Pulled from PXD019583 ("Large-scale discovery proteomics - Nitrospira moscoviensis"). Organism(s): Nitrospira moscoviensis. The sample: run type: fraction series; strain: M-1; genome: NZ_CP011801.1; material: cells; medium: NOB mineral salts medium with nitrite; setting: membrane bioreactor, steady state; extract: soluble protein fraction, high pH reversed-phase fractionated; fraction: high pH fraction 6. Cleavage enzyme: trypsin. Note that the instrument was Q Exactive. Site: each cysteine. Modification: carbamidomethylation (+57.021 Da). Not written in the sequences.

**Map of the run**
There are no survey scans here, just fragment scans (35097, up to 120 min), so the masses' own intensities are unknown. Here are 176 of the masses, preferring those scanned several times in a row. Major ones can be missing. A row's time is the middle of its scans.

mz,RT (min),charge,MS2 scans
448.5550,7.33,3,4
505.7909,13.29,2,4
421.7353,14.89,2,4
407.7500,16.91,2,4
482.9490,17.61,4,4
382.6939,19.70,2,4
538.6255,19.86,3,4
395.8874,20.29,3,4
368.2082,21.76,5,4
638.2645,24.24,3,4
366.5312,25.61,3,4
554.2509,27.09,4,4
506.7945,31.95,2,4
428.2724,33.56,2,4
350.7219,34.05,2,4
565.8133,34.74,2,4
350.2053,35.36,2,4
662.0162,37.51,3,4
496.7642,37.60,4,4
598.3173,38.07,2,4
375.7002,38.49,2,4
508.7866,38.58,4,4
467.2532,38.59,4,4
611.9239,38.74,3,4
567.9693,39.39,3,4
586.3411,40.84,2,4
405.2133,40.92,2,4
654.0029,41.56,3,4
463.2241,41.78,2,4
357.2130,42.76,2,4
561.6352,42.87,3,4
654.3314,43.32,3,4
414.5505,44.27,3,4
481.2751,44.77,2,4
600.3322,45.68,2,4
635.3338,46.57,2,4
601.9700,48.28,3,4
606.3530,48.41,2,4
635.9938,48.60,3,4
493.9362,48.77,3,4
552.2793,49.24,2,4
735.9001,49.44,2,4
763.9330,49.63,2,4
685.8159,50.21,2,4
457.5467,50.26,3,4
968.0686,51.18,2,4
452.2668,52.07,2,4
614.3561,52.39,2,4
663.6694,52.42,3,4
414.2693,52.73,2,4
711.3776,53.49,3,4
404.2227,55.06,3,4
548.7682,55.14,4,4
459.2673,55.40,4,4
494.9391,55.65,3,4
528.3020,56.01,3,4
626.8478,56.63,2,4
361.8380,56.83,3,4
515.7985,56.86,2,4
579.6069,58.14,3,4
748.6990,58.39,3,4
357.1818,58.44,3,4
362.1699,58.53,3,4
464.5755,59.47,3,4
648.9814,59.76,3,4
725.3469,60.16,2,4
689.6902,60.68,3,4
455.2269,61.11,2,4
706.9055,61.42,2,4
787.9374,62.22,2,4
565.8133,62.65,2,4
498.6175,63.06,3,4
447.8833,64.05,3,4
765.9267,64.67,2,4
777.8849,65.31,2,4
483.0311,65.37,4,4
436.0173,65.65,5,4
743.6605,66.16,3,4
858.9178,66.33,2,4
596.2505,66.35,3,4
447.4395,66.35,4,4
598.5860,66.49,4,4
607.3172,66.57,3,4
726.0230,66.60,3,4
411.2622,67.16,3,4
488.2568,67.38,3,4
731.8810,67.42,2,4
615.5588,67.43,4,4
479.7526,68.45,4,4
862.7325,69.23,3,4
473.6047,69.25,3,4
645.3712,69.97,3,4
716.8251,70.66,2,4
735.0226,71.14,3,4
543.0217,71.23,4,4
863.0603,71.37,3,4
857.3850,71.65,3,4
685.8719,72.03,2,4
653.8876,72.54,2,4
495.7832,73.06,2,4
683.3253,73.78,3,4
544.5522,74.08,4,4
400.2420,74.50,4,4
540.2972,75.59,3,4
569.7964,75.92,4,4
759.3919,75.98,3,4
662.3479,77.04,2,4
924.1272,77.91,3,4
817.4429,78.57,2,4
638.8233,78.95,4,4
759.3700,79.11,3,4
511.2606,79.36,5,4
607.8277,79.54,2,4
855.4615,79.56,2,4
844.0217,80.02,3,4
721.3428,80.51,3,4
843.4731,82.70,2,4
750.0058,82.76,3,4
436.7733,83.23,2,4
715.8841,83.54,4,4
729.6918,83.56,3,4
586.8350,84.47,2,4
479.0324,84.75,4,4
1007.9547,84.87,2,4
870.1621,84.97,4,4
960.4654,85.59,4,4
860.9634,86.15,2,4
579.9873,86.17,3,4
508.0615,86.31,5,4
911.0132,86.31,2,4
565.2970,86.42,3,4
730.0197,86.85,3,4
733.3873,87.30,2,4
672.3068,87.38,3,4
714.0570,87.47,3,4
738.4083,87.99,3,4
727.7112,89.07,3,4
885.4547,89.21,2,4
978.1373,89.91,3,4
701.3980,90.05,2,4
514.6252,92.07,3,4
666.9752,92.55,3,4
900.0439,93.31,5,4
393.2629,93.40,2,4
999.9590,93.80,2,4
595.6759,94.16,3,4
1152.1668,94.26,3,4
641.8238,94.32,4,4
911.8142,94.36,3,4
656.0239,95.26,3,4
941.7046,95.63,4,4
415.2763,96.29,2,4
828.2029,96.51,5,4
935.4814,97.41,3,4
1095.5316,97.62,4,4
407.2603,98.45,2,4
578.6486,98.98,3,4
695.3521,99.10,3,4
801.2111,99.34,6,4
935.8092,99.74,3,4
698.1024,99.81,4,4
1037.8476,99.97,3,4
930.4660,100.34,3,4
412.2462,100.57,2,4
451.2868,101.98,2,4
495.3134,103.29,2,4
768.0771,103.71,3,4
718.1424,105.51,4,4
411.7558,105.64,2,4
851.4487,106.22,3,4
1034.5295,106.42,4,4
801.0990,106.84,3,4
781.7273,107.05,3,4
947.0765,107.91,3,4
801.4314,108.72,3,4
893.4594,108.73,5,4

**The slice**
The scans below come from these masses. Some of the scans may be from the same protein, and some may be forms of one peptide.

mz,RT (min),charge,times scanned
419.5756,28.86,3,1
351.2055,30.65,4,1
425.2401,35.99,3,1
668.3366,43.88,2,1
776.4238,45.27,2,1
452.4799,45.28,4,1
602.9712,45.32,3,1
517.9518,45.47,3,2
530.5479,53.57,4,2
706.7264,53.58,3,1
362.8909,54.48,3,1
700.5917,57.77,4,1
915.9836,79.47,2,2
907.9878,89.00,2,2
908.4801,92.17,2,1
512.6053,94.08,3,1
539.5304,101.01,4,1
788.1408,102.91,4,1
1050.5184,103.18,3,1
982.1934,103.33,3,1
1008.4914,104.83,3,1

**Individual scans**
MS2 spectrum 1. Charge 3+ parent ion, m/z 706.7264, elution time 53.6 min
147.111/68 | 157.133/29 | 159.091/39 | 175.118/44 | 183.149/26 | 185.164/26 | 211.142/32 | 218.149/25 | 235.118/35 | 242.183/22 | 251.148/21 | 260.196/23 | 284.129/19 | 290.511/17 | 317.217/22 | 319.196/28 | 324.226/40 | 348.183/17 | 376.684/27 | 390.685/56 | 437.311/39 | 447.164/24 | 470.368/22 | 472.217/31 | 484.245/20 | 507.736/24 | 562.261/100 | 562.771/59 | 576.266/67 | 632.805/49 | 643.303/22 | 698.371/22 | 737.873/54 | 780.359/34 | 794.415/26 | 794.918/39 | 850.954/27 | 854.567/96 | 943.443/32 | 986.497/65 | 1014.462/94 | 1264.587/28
Assignments: y1 = 147.111; y2 = 218.149; y3 = 319.196; y8 = 854.567; b5 = 643.303; b6 = 780.359; b6^2 = 390.685; b7^2 = 472.217; b8 = 1014.462; b8^2 = 507.736; b9^2 = 576.266; b10 = 1264.587; b10^2 = 632.805; b12^2 = 737.873; b13^2 = 794.415; b14^2 = 850.954; LP-CO internal = 183.149; LP internal = 211.142; HL internal = 251.148; LPL internal = 324.226; LPLI internal = 437.311; b13^2 M+1 = 794.918
Top hit: VREEEHYAHLPLIIVTAK
Certainty: very high
Alternative assignments: n/a
Protein: Putative Response regulator, CheY-like (NITMOv2_2130, A0A0K2GD68)

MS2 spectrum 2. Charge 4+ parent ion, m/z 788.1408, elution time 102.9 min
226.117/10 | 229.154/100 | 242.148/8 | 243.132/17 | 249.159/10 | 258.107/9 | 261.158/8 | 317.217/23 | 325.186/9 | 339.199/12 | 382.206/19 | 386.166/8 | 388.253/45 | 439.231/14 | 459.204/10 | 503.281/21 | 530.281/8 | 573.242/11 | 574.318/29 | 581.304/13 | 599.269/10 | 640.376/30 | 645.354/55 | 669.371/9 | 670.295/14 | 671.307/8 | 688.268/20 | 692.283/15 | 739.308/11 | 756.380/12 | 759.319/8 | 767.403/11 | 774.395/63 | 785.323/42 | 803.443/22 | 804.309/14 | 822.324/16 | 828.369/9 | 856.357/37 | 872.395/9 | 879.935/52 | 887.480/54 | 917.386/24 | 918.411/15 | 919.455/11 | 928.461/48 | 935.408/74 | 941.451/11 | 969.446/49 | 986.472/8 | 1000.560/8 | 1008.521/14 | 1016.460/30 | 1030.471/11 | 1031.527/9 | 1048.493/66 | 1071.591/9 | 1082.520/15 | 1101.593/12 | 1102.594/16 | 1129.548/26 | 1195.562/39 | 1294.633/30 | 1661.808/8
Assignments: y3 = 317.217; y4 = 388.253; y5 = 503.281; y6 = 574.318; y7 = 645.354; y8 = 774.395; y9 = 887.480; y10 = 1000.560; y11 = 1071.591; y16 = 1661.808; y17^2 = 879.935; y18^2 = 928.461; b7 = 822.324; b8 = 935.408; b9 = 1048.493; b10 = 1195.562; b11 = 1294.633; y8-H2O = 756.380; y18-H2O^2 = 919.455; b7-H2O = 804.309; b8-H2O^2 = 459.204; AGI internal = 242.148; LE internal = 243.132; ADA internal = 258.107; IF internal = 261.158; PPPF internal = 439.231; PPFCA internal = 573.242; PPPFCA internal = 670.295; PPFCAD internal = 688.268
Top hit: KTECDTSLIFVPPPFCADAILEAADAGIK
Certainty: very high
Alternative assignments: n/a
Protein: Succinate--CoA ligase [ADP-forming] subunit alpha (sucD, A0A0K2G850)

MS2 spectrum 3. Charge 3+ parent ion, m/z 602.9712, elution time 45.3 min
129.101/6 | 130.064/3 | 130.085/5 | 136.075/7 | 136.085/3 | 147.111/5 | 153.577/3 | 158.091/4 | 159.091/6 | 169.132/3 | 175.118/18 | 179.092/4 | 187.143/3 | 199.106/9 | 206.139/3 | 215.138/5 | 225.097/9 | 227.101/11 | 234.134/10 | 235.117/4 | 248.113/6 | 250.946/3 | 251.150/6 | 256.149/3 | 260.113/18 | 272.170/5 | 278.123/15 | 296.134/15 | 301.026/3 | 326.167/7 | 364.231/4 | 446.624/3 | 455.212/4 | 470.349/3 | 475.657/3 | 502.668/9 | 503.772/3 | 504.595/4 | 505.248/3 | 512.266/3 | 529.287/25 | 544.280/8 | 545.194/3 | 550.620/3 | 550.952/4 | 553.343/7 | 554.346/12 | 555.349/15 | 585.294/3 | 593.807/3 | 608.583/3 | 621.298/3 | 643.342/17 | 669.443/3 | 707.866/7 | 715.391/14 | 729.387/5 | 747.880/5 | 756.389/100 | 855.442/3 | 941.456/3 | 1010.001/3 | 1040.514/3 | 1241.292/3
Assignments: y1 = 175.118; y4 = 505.248; y6 = 715.391; y8^2 = 529.287; y9^2 = 593.807; y10^2 = 643.342; y11^2 = 707.866; y12^2 = 756.389; y12^3 = 504.595; b3 = 296.134; b6 = 621.298; y1-NH3 = 158.091; y9-NH3^2 = 585.294; y12-NH3^2 = 747.880; b3-H2O = 278.123; PE-CO internal = 199.106; SH internal = 225.097; PE internal = 227.101; HP internal = 235.117; PEV internal = 326.167; PEVE internal = 455.212; imm W = 159.091
Top hit: ASHPEVEWRPIAQMR
Certainty: very high
Alternative assignments: n/a
Protein: Nucleotidyltransferase (NITMOv2_3727, A0A0K2GGZ5)

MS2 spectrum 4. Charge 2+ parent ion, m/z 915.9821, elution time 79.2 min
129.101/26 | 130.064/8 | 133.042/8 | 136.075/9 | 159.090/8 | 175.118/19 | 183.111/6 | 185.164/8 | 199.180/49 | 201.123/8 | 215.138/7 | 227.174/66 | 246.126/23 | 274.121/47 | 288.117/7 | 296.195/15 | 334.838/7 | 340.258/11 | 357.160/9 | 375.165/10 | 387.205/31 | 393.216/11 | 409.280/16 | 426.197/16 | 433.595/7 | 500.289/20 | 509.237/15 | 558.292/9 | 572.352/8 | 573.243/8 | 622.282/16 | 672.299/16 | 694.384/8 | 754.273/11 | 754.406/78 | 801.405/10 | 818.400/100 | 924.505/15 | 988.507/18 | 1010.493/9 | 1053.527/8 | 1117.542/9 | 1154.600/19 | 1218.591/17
Assignments: y3 = 393.216; y5 = 622.282; y7 = 818.400; y9 = 988.507; y10 = 1117.542; y11 = 1218.591; b2 = 227.174; b3 = 340.258; b4 = 500.289; y1-H2O = 129.101; y7-CH4SO = 754.406; y9-CH4SO = 924.505; y11-CH4SO = 1154.600; a2 = 199.180; TEG internal = 288.117; CIT-H2O internal = 357.160; CIT internal = 375.165; IIC internal = 387.205; PVND internal = 426.197; PVNDM(+15.99)V internal = 672.299; imm C(cam) = 133.042
Top hit: LIICITEGIPVNDM(+15.99)VK
Certainty: very high
Alternative assignments: n/a
Protein: Succinate--CoA ligase [ADP-forming] subunit alpha (sucD, A0A0K2G850)

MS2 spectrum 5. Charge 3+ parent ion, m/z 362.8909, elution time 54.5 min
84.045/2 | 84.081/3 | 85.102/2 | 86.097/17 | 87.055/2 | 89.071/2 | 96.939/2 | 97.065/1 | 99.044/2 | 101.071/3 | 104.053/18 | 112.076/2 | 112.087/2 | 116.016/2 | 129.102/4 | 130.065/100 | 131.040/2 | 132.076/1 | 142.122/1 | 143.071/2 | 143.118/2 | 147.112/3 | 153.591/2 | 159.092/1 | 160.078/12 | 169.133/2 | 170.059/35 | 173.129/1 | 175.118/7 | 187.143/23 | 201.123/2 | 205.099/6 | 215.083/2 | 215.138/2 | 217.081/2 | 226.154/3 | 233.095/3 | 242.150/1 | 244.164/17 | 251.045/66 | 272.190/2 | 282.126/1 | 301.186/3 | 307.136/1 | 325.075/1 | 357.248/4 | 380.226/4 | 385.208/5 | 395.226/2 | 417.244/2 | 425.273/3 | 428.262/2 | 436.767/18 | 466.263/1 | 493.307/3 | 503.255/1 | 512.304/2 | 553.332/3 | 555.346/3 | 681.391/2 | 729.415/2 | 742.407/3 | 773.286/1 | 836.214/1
Assignments: y1 = 175.118; y4^2 = 272.190; y6^2 = 380.226; y7^2 = 436.767; y8^2 = 493.307; b2 = 215.138; a2 = 187.143; imm E-H2O = 84.045; imm L/I = 86.097; imm R-NH3 = 112.087
Top hit: TLLSEVLRR
Certainty: very high
Alternative assignments: n/a
Protein: Putative Response regulator, CheY-like (NITMOv2_2130, A0A0K2GD68)

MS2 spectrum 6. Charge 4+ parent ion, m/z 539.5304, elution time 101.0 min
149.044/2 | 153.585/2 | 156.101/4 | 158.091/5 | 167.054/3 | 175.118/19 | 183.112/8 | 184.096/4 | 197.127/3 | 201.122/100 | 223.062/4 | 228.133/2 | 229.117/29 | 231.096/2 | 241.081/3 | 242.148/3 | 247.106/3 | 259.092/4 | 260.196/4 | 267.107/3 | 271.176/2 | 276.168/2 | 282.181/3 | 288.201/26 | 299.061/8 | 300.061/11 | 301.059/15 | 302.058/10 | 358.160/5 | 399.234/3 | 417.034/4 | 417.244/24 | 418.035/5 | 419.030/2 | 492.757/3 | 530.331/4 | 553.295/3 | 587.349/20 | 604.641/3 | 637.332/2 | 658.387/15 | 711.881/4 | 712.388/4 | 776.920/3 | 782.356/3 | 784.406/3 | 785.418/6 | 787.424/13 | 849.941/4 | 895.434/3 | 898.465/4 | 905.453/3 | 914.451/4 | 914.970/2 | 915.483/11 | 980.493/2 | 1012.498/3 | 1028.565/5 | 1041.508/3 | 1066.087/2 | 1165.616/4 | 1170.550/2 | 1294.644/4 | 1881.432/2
Assignments: y1 = 175.118; y2 = 288.201; y3 = 417.244; y4 = 530.331; y5 = 587.349; y6 = 658.387; y7 = 787.424; y8 = 915.483; y9 = 1028.565; y10 = 1165.616; y11 = 1294.644; y12^2 = 711.881; y13^2 = 785.418; y14^2 = 849.941; y15^2 = 914.451; b2 = 229.117; y1-NH3 = 158.091; y2-NH3 = 271.176; y3-H2O = 399.234; y8-NH3 = 898.465; y15-H2O^2 = 905.453; a2 = 201.122; EE-CO internal = 231.096; EE-H2O internal = 241.081; LQ internal = 242.148; EE internal = 259.092; EH internal = 267.107; FK internal = 276.168; VEE internal = 358.160; y12^2 M+1 = 712.388
Top hit: DLVEEFKEHLQEAGIEIR
Certainty: very high
Alternative assignments: n/a
Protein: Uncharacterized protein (NITMOv2_1254, A0A0K2GAQ2)

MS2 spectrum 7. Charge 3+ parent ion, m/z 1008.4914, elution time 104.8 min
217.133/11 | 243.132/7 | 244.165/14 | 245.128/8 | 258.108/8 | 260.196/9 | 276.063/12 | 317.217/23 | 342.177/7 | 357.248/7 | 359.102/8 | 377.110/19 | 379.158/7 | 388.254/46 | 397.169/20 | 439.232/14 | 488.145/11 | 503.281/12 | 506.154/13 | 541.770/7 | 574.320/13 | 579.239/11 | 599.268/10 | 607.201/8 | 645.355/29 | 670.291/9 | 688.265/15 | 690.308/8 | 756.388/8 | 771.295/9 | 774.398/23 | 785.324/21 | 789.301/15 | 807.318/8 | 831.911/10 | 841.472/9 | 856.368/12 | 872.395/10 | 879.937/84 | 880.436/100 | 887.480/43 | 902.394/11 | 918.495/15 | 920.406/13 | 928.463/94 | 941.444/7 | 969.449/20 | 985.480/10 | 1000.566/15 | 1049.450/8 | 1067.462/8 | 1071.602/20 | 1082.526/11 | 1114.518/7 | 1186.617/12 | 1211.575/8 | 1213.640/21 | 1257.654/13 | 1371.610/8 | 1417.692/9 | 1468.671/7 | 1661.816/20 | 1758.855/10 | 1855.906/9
Assignments: y2 = 260.196; y3 = 317.217; y4 = 388.254; y5 = 503.281; y6 = 574.320; y7 = 645.355; y8 = 774.398; y9 = 887.480; y10 = 1000.566; y11 = 1071.602; y12 = 1186.617; y13 = 1257.654; y14 = 1417.692; y16 = 1661.816; y17 = 1758.855; y17^2 = 879.937; y18 = 1855.906; y18^2 = 928.463; b4 = 506.154; b5 = 607.201; b7 = 807.318; b8 = 920.406; b9 = 1067.462; y8-H2O = 756.388; b4-H2O = 488.145; b7-H2O = 789.301; b8-H2O = 902.394; b9-H2O = 1049.450; PF-CO internal = 217.133; LE internal = 243.132; PF internal = 245.128; ADA internal = 258.108; CD internal = 276.063; PPF internal = 342.177; CDT-H2O internal = 359.102; CDT internal = 377.110; PPPF internal = 439.232; y17^2 M+1 = 880.436
Top hit: TECDTSLIFVPPPFCADAILEAADAGIK at M+2
Certainty: very high
Alternative assignments: n/a
Protein: Succinate--CoA ligase [ADP-forming] subunit alpha (sucD, A0A0K2G850)

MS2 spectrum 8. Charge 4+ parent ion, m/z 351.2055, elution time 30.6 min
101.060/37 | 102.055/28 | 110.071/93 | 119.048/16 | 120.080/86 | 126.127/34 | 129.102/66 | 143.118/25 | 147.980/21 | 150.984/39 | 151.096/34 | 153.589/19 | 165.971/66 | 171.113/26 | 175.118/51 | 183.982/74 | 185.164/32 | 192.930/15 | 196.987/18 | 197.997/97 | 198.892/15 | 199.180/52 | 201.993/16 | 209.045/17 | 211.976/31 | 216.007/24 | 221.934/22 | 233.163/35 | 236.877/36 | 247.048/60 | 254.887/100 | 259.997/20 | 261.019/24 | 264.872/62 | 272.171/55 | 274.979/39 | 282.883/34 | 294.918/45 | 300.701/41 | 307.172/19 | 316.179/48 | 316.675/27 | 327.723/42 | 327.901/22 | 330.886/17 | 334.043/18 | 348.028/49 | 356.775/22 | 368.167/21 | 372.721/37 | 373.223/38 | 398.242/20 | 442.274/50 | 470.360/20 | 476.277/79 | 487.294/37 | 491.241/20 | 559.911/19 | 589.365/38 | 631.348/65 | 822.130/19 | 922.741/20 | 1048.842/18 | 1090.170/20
Assignments: y1 = 175.118; y2 = 272.171; y4 = 487.294; y6 = 631.348; y6^2 = 316.179; y7^2 = 372.721; y6-H2O^2 = 307.172; b4-H2O = 398.242; imm E = 102.055
Top hit: KSISEILGSSKPR
Certainty: high
Alternative assignments: n/a
Protein: Uncharacterized protein (NITMOv2_1254, A0A0K2GAQ2)

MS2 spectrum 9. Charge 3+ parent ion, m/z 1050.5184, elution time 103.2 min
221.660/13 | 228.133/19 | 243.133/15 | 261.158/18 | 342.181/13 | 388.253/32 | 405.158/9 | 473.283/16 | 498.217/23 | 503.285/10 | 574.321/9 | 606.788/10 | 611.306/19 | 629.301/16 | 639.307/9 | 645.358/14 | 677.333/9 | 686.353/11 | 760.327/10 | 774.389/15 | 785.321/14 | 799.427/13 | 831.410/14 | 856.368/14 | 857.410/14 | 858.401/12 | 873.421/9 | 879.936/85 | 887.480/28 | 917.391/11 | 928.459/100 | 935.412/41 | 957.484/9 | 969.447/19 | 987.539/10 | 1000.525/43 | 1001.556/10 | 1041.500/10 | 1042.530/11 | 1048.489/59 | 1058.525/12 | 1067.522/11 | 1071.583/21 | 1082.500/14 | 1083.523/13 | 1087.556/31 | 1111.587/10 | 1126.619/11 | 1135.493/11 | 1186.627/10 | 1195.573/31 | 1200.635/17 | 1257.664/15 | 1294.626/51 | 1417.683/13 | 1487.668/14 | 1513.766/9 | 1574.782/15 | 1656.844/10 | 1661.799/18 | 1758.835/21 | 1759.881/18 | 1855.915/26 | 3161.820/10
The same neutral mass as scan 2, at another charge and at about the same time. Shared peaks include that scan's y5, y6, y7, y8, y9, y16, y17^2 and y18^2.
Assignments: y4 = 388.253; y5 = 503.285; y6 = 574.321; y7 = 645.358; y8 = 774.389; y9 = 887.480; y12 = 1186.627; y13 = 1257.664; y14 = 1417.683; y16 = 1661.799; y16^2 = 831.410; y17^2 = 879.936; y18 = 1855.915; y18^2 = 928.459; b8 = 935.412; b9 = 1048.489; b10 = 1195.573; b11 = 1294.626; y20-H2O^2 = 1042.530; b8-H2O = 917.391; b11-NH3^2 = 639.307; LE internal = 243.133; IF internal = 261.158; PPF internal = 342.181; PFC internal = 405.158
Top hit: KTECDTSLIFVPPPFCADAILEAADAGIK
Certainty: very high
Alternative assignments: n/a
Protein: Succinate--CoA ligase [ADP-forming] subunit alpha (sucD, A0A0K2G850)

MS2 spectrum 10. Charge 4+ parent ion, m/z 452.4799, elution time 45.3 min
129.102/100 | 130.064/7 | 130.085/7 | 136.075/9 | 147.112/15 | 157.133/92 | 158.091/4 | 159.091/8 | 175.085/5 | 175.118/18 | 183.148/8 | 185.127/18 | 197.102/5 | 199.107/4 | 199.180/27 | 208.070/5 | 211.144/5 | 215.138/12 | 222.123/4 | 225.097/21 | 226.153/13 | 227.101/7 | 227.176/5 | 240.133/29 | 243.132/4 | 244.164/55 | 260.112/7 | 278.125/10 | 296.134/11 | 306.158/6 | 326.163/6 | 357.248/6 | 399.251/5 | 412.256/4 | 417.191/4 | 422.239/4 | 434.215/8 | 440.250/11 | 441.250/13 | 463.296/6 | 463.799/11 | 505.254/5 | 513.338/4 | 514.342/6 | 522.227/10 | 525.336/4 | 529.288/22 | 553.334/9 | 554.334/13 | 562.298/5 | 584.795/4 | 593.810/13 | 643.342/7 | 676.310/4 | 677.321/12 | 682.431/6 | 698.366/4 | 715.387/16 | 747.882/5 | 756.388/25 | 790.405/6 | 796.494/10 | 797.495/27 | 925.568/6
Same neutral mass as scan 3, in a different charge state and at about the same time. The peaks in common include scan 3's b3, y1, y4, y6, y8^2, y9^2, y10^2 and y12^2.
Assignments: y1 = 175.118; y2 = 306.158; y3 = 434.215; y4 = 505.254; y6 = 715.387; y8^2 = 529.288; y9^2 = 593.810; y10^2 = 643.342; y12^2 = 756.388; b3 = 296.134; b5 = 522.227; y1-NH3 = 158.091; y3-NH3 = 417.191; y6-NH3 = 698.366; y12-NH3^2 = 747.882; b3-H2O = 278.125; imm W = 159.091
Top hit: ASHPEVEWRPIAQMR
Certainty: very high
Alternative assignments: n/a
Protein: Nucleotidyltransferase (NITMOv2_3727, A0A0K2GGZ5)

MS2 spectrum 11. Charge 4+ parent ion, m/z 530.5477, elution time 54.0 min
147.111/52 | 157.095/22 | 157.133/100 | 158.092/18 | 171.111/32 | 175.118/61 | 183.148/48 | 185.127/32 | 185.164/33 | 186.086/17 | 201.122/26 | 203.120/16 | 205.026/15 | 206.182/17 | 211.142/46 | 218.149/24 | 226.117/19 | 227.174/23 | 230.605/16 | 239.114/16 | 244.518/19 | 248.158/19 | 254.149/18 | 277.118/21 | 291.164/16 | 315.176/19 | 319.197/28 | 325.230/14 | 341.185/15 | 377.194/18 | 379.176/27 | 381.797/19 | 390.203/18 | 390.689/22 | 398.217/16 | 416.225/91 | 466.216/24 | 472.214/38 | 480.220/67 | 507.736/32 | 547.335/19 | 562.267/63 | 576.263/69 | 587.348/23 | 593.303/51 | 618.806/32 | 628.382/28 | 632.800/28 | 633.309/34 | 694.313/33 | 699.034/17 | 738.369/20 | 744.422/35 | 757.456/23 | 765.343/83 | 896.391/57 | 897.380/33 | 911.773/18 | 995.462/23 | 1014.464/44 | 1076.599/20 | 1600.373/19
Assignments: y1 = 147.111; y2 = 218.149; y3 = 319.197; b6^2 = 390.689; b7^2 = 472.214; b8 = 1014.464; b8^2 = 507.736; b9^2 = 576.263; b10^2 = 632.800; y2-NH3 = 201.122
Top hit: VREEEHYAHLPLIIVTAK at M+1
Certainty: high
Alternative assignments: n/a
Protein: Putative Response regulator, CheY-like (NITMOv2_2130, A0A0K2GD68)

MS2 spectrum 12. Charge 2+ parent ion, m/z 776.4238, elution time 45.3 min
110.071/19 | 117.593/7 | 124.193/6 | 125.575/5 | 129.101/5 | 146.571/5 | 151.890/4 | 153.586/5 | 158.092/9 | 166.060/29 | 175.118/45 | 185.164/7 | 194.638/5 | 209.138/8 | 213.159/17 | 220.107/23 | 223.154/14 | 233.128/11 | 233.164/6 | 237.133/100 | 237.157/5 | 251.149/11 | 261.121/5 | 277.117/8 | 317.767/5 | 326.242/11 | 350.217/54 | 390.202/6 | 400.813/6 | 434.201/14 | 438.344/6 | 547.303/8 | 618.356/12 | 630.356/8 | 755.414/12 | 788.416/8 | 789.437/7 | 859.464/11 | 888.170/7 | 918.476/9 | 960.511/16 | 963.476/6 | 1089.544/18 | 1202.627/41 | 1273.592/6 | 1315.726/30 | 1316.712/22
Assignments: y1 = 175.118; y6 = 630.356; y8 = 788.416; y9 = 859.464; y10 = 960.511; y11 = 1089.544; y12 = 1202.627; y13 = 1315.726; b2 = 237.133; b3 = 350.217; y1-NH3 = 158.092; a2 = 209.138; HI-CO internal = 223.154; HI internal = 251.149; imm H = 110.071
Top hit: VHILETASAGPLSTR
Certainty: very high
Alternative assignments: n/a
Protein: Sigma-54 dependent transcriptional regulator (NITMOv2_0015, A0A0K2G6I8)

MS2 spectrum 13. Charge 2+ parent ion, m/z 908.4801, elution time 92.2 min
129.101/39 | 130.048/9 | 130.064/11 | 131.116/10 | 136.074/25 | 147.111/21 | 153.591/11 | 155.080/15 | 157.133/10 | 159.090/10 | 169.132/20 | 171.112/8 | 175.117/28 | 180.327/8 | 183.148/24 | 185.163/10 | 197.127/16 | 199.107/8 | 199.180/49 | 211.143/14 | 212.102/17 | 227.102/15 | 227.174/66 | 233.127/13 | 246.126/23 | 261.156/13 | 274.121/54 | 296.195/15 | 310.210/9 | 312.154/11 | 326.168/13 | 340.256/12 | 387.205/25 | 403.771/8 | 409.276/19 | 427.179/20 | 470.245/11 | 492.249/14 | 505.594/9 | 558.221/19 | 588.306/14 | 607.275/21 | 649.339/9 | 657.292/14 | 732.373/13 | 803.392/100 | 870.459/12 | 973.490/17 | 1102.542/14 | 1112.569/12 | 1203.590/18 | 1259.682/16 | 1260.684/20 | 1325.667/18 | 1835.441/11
Compared with scan 4, the neutral mass is about 15.00 Da lighter. Shared peaks include scan 4's b2 and b3. Moved by the same mass: scan 4's y5 to 607.275, y7 to 803.392, y9 to 973.490, y10 to 1102.542, y11 to 1203.590.
Assignments: y1 = 147.111; y4 = 492.249; y5 = 607.275; y7 = 803.392; y9 = 973.490; y10 = 1102.542; y11 = 1203.590; b2 = 227.174; b3 = 340.256; y1-H2O = 129.101; a2 = 199.180; IPV internal = 310.210; PVN(+0.98) internal = 312.154; IIC internal = 387.205; PVN(+0.98)D internal = 427.179; PVN(+0.98)DM internal = 558.221; PVN(+0.98)DMV internal = 657.292
Top hit: LIICITEGIPVN(+0.98)DMVK
Certainty: very high
Alternative assignments: n/a
Protein: Succinate--CoA ligase [ADP-forming] subunit alpha (sucD, A0A0K2G850)

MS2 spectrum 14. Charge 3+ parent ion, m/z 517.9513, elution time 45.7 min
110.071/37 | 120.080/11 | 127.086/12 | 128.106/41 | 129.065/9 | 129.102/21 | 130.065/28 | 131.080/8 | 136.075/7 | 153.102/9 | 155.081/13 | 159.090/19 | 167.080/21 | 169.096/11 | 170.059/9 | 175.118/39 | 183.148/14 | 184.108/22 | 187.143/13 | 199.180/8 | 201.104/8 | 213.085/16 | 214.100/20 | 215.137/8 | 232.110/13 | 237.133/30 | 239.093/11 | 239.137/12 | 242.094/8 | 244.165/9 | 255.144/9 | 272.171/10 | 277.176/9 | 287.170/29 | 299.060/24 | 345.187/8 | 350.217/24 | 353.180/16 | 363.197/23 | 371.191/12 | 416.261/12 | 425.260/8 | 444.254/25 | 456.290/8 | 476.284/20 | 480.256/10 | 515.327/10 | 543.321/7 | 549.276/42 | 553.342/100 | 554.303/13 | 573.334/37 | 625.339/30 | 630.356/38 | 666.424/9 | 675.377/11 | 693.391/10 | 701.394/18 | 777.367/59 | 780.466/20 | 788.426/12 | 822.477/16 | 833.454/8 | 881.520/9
The same neutral mass as scan 12, in a different charge state and at about the same time. The peaks in common include that scan's b2, b3, y1, y6 and y8.
Assignments: y1 = 175.118; y3 = 363.197; y4 = 476.284; y5 = 573.334; y5^2 = 287.170; y6 = 630.356; y7 = 701.394; y8 = 788.426; b2 = 237.133; b3 = 350.217; b6 = 693.391; y3-H2O = 345.187; b6-H2O = 675.377; b8-H2O = 833.454; imm H = 110.071
Top hit: VHILETASAGPLSTR
Certainty: very high
Alternative assignments: n/a
Protein: Sigma-54 dependent transcriptional regulator (NITMOv2_0015, A0A0K2G6I8)
Further peaks fit a co-eluting peptide: RSTVVPDMIGHTFAVHNGK [z=4] - b4 = 444.254; b5 = 543.321; y5 = 554.303; y6 = 625.339

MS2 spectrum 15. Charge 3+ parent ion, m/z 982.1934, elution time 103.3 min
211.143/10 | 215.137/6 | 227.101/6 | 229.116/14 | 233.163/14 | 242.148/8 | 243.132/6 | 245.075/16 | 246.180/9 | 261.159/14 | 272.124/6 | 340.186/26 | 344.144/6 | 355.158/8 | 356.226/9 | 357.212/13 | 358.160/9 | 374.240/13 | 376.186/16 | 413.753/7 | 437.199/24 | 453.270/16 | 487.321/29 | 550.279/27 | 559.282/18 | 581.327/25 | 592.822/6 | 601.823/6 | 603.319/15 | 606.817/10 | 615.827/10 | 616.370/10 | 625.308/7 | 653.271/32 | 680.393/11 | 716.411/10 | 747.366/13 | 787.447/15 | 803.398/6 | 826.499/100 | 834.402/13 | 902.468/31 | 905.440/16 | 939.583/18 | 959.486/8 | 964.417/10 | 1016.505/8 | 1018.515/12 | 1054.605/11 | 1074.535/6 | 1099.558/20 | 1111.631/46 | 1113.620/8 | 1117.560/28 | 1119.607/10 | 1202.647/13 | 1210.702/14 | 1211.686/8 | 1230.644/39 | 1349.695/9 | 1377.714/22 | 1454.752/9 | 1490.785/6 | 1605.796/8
Assignments: y2 = 246.180; y3 = 374.240; y4 = 487.321; y5 = 616.370; y7 = 826.499; y7^2 = 413.753; y8 = 939.583; y9 = 1054.605; y10 = 1111.631; y11 = 1210.702; y13 = 1454.752; b5 = 603.319; b6 = 716.411; b7 = 787.447; b8 = 902.468; b9 = 959.486; b10 = 1016.505; b11 = 1117.560; b11^2 = 559.282; b12 = 1230.644; b12^2 = 615.827; b13 = 1377.714; b14 = 1490.785; b15 = 1605.796; b15^2 = 803.398; y3-NH3 = 357.212; y6-H2O^2 = 356.226; b11-H2O = 1099.558; b11-H2O^2 = 550.279; b12-H2O^2 = 606.817; a12 = 1202.647; IP internal = 211.143; TL internal = 215.137; LD internal = 229.116; LF-CO internal = 233.163; LQ internal = 242.148; EL internal = 243.132; DE internal = 245.075; LF internal = 261.159; VGD internal = 272.124; PLE internal = 340.186; DEV internal = 344.144; LDE internal = 358.160; FLD internal = 376.186; IPLE internal = 453.270; PLELQ internal = 581.327; PLELQV internal = 680.393
Top hit: IGRFELADGGTLFLDEVGDIPLELQVK
Certainty: very high
Alternative assignments: n/a
Protein: Sigma-54 dependent transcriptional regulator (NITMOv2_0015, A0A0K2G6I8)

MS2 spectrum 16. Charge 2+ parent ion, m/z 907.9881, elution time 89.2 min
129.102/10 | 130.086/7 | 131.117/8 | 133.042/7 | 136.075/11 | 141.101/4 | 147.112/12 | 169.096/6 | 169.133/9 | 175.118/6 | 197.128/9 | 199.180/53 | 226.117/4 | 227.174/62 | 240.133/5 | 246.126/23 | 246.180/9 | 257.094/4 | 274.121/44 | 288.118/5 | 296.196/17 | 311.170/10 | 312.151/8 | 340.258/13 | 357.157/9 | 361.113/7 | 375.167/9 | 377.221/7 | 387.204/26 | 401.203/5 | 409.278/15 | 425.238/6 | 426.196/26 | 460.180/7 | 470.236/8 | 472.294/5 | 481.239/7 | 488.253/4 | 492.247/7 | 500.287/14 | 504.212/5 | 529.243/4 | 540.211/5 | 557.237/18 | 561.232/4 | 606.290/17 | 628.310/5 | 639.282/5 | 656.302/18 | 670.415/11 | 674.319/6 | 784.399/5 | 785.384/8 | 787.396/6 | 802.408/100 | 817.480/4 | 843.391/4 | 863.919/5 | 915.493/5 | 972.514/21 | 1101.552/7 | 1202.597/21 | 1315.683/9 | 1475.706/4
Compared with scan 13, this peptide measures about 0.98 Da lighter. The peaks in common include scan 13's b2, b3, y1 and y4. Moved by the same mass: that scan's y5 to 606.290, y7 to 802.408, y9 to 972.514, y10 to 1101.552, y11 to 1202.597.
Assignments: y1 = 147.112; y2 = 246.180; y3 = 377.221; y4 = 492.247; y5 = 606.290; y7 = 802.408; y8 = 915.493; y9 = 972.514; y10 = 1101.552; y11 = 1202.597; y12 = 1315.683; y13 = 1475.706; b2 = 227.174; b3 = 340.258; b4 = 500.287; y1-H2O = 129.102; y1-NH3 = 130.086; y7-H2O = 784.399; y7-NH3 = 785.384; a2 = 199.180; a4 = 472.294; PV-CO internal = 169.133; PV internal = 197.128; IC-CO internal = 246.126; IC internal = 274.121; TEG internal = 288.118; PVN internal = 311.170; CIT-H2O internal = 357.157; NDM internal = 361.113; CIT internal = 375.167; IIC internal = 387.204; ITEG internal = 401.203; PVND internal = 426.196; VNDM internal = 460.180; ICIT internal = 488.253; CITE internal = 504.212; PVNDM internal = 557.237; PVNDMV internal = 656.302; imm C(cam) = 133.042
Top hit: LIICITEGIPVNDMVK
Certainty: very high
Alternative assignments: n/a
Protein: Succinate--CoA ligase [ADP-forming] subunit alpha (sucD, A0A0K2G850)

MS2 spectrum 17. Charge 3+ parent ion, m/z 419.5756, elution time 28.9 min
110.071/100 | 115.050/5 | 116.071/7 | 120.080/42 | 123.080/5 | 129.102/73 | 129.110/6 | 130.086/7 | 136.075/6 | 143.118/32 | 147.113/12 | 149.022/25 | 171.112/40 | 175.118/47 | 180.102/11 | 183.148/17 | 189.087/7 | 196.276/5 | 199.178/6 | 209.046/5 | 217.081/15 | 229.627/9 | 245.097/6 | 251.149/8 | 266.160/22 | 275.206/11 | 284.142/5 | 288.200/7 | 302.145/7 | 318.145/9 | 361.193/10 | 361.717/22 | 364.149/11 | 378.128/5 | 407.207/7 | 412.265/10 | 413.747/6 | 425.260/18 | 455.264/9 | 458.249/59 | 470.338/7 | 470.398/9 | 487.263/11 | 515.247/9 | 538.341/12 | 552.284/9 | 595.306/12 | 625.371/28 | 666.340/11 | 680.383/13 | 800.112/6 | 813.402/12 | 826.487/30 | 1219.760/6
Assignments: y1 = 147.113; y2 = 275.206; y3 = 412.265; y7 = 826.487; y7^2 = 413.747; y8^2 = 487.263; b2 = 171.112; y1-H2O = 129.102; y1-NH3 = 130.086; y8-CH4SO^2 = 455.264; a2 = 143.118; GIM(+15.99) internal = 318.145; PGFIHK internal = 680.383; imm H = 110.071; imm F = 120.080
Top hit: IGIM(+15.99)PGFIHKK
Certainty: very high
Alternative assignments: n/a
Protein: Succinate--CoA ligase [ADP-forming] subunit alpha (sucD, A0A0K2G850)

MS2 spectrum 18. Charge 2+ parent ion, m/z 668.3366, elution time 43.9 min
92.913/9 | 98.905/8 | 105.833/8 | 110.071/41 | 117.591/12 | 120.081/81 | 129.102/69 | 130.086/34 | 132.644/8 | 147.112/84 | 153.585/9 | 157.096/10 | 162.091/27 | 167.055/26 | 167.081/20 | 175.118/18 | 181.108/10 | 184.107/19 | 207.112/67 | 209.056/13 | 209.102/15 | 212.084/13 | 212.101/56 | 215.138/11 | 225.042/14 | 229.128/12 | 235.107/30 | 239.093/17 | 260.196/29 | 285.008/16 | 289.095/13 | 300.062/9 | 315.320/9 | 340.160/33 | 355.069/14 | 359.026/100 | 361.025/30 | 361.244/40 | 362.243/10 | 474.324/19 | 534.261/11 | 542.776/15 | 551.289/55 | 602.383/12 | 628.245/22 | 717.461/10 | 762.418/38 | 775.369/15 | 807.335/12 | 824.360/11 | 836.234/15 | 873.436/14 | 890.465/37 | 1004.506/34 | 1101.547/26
Assignments: y1 = 147.112; y2 = 260.196; y3 = 361.244; y4 = 474.324; y5 = 602.383; y6 = 762.418; y7 = 890.465; y8 = 1004.506; y9^2 = 551.289; b2 = 235.107; y1-H2O = 129.102; y1-NH3 = 130.086; y7-NH3 = 873.436; y9-NH3^2 = 542.776; a2 = 207.112; PN-CO internal = 184.107; PN internal = 212.101; IT internal = 215.138; QC internal = 289.095; PNQ internal = 340.160; PNQCQ internal = 628.245; imm F = 120.081
Top hit: FSPNQCQITLK
Certainty: very high
Alternative assignments: n/a
Protein: Lipoprotein (NITMOv2_0409, A0A0K2G7D5)

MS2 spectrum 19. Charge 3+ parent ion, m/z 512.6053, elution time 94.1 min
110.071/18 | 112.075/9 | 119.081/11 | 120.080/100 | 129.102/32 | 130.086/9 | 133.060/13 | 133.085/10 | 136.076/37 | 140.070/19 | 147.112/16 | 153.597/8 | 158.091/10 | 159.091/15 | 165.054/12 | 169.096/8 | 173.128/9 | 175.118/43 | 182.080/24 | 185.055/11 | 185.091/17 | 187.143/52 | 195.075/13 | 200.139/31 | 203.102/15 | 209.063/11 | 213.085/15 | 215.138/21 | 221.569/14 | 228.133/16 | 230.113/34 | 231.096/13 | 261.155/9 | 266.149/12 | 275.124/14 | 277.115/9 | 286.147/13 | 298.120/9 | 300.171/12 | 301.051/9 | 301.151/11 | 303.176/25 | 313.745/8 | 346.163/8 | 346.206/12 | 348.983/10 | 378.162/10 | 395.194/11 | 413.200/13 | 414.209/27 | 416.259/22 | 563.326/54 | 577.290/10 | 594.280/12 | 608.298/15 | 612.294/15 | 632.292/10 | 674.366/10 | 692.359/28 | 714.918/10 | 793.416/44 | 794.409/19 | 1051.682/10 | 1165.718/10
Assignments: y1 = 175.118; y2 = 303.176; y3 = 416.259; y4 = 563.326; y6 = 793.416; b2 = 231.096; y1-NH3 = 158.091; y2-NH3 = 286.147; b2-H2O = 213.085; b4-H2O = 413.200; b6-H2O = 612.294; a2 = 203.102; TQA internal = 301.151; TEF internal = 378.162; imm F = 120.080
Top hit: ETVTQALTEFIQR
Certainty: very high
Alternative assignments: n/a
Protein: Type II toxin-antitoxin system VapB family antitoxin (NITMOv2_4009, A0A0K2GHF6)

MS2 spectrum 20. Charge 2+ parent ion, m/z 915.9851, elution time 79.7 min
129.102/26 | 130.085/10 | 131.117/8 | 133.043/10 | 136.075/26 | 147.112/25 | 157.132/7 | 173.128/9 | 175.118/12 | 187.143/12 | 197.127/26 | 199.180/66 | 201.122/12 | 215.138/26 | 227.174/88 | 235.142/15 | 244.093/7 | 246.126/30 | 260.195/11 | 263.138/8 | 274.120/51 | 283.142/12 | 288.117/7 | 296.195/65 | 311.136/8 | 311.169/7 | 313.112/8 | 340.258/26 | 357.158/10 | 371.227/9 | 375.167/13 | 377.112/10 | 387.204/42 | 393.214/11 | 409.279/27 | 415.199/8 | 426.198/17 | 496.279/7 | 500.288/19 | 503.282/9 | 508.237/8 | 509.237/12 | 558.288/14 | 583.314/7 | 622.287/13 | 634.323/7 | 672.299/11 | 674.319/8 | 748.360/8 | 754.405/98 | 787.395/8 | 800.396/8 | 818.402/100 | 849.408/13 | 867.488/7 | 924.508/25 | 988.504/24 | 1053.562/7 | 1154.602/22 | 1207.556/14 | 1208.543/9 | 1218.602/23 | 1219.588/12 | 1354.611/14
Same precursor as scan 4 and at about the same time. Shared peaks include scan 4's b2, b3, b4, y3, y5, y7, y9 and y11.
Assignments: y1 = 147.112; y3 = 393.214; y4 = 508.237; y5 = 622.287; y7 = 818.402; y9 = 988.504; y11 = 1218.602; b2 = 227.174; b3 = 340.258; b4 = 500.288; y1-H2O = 129.102; y1-NH3 = 130.085; y5-CH4SO = 558.288; y7-CH4SO = 754.405; y7-H2O = 800.396; y8-CH4SO = 867.488; y9-CH4SO = 924.508; y11-CH4SO = 1154.602; a2 = 199.180; TEG internal = 288.117; PVN internal = 311.169; CIT-H2O internal = 357.158; CIT internal = 375.167; NDM(+15.99) internal = 377.112; IIC internal = 387.204; PVND internal = 426.198; PVNDM(+15.99)V internal = 672.299; imm C(cam) = 133.043
Top hit: LIICITEGIPVNDM(+15.99)VK
Certainty: very high
Alternative assignments: n/a
Protein: Succinate--CoA ligase [ADP-forming] subunit alpha (sucD, A0A0K2G850)

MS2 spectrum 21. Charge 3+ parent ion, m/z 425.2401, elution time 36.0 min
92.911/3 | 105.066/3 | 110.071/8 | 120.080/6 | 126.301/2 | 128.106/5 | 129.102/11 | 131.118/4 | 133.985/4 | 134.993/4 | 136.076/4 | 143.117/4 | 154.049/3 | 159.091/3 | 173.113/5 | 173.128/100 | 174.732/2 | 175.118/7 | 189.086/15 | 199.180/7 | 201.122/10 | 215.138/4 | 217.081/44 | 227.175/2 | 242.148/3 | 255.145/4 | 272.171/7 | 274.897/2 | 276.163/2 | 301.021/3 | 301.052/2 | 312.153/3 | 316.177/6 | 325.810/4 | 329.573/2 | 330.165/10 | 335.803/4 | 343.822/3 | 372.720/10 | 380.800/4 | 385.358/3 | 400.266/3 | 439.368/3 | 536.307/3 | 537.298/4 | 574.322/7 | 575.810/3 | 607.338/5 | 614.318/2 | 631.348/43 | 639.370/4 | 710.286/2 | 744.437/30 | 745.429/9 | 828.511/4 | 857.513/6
Relative to scan 8, this peptide measures about 128.09 Da lighter. Recurring here: scan 8's y1, y2, y6, y6^2 and y7^2.
Assignments: y1 = 175.118; y2 = 272.171; y3 = 400.266; y5 = 574.322; y6 = 631.348; y6^2 = 316.177; y7 = 744.437; y7^2 = 372.720; y8 = 857.513; y10^2 = 537.298; b2 = 201.122; y2-NH3 = 255.145; y6-NH3 = 614.318; a2 = 173.128; SE-CO internal = 189.086; IL-CO internal = 199.180; SE internal = 217.081; IL internal = 227.175; ISE-H2O internal = 312.153; ISE internal = 330.165
Top hit: SISEILGSSKPR
Certainty: very high
Alternative assignments: n/a
Protein: Uncharacterized protein (NITMOv2_1254, A0A0K2GAQ2)

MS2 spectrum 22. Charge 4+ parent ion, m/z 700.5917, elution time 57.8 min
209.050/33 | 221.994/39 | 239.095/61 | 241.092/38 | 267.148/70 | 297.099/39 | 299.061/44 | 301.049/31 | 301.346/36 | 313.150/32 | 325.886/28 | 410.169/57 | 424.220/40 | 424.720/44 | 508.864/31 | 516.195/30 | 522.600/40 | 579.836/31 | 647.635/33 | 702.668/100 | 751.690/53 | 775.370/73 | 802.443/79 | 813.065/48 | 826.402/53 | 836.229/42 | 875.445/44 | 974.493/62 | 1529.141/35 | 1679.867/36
Assignments: no assignments
Top hit: no reliable match

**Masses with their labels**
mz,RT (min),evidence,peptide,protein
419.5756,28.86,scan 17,IGIM(+15.99)PGFIHKK,sucD
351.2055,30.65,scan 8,KSISEILGSSKPR,Uncharacterized protein (A0A0K2GAQ2)
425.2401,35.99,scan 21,SISEILGSSKPR,Uncharacterized protein (A0A0K2GAQ2)
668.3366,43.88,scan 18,FSPNQCQITLK,Lipoprotein (A0A0K2G7D5)
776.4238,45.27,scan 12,VHILETASAGPLSTR,Sigma-54 dependent transcriptional regulator (A0A0K2G6I8)
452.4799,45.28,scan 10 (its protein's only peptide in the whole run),ASHPEVEWRPIAQMR,Nucleotidyltransferase (A0A0K2GGZ5) (rests on one peptide)
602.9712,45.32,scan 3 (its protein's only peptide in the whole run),ASHPEVEWRPIAQMR,Nucleotidyltransferase (A0A0K2GGZ5) (rests on one peptide)
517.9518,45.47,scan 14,VHILETASAGPLSTR,Sigma-54 dependent transcriptional regulator (A0A0K2G6I8)
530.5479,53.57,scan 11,VREEEHYAHLPLIIVTAK at M+1,"Putative Response regulator, CheY-like (A0A0K2GD68)"
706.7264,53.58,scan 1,VREEEHYAHLPLIIVTAK,"Putative Response regulator, CheY-like (A0A0K2GD68)"
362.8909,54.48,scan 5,TLLSEVLRR,"Putative Response regulator, CheY-like (A0A0K2GD68)"
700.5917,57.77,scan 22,unknown,-
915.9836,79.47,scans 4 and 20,LIICITEGIPVNDM(+15.99)VK,sucD
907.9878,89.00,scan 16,LIICITEGIPVNDMVK,sucD
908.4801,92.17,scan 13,LIICITEGIPVN(+0.98)DMVK,sucD
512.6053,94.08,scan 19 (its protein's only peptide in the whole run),ETVTQALTEFIQR,Type II toxin-antitoxin system VapB family antitoxin (A0A0K2GHF6) (rests on one peptide)
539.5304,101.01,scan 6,DLVEEFKEHLQEAGIEIR,Uncharacterized protein (A0A0K2GAQ2)
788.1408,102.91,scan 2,KTECDTSLIFVPPPFCADAILEAADAGIK,sucD
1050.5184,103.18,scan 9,KTECDTSLIFVPPPFCADAILEAADAGIK,sucD
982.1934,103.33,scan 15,IGRFELADGGTLFLDEVGDIPLELQVK,Sigma-54 dependent transcriptional regulator (A0A0K2G6I8)
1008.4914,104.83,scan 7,TECDTSLIFVPPPFCADAILEAADAGIK at M+2,sucD

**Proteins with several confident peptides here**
- Scans 1, 5 and 11: 2 peptides of Putative Response regulator, CheY-like (NITMOv2_2130, A0A0K2GD68). These scans cover residues 14-22 and 73-90 of its 210 residues.
- Scans 2, 4, 7, 9, 13, 16, 17 and 20: 4 peptides of Succinate--CoA ligase [ADP-forming] subunit alpha (sucD, A0A0K2G850). These scans cover residues 63-107 and 135-145 of its 290 residues.
- Scans 6, 8 and 21: 3 peptides of Uncharacterized protein (NITMOv2_1254, A0A0K2GAQ2). These scans cover residues 7-37 of its 158 residues.
- Scans 12, 14 and 15: 2 peptides of Sigma-54 dependent transcriptional regulator (NITMOv2_0015, A0A0K2G6I8). These scans cover residues 88-102 and 494-520 of its 718 residues.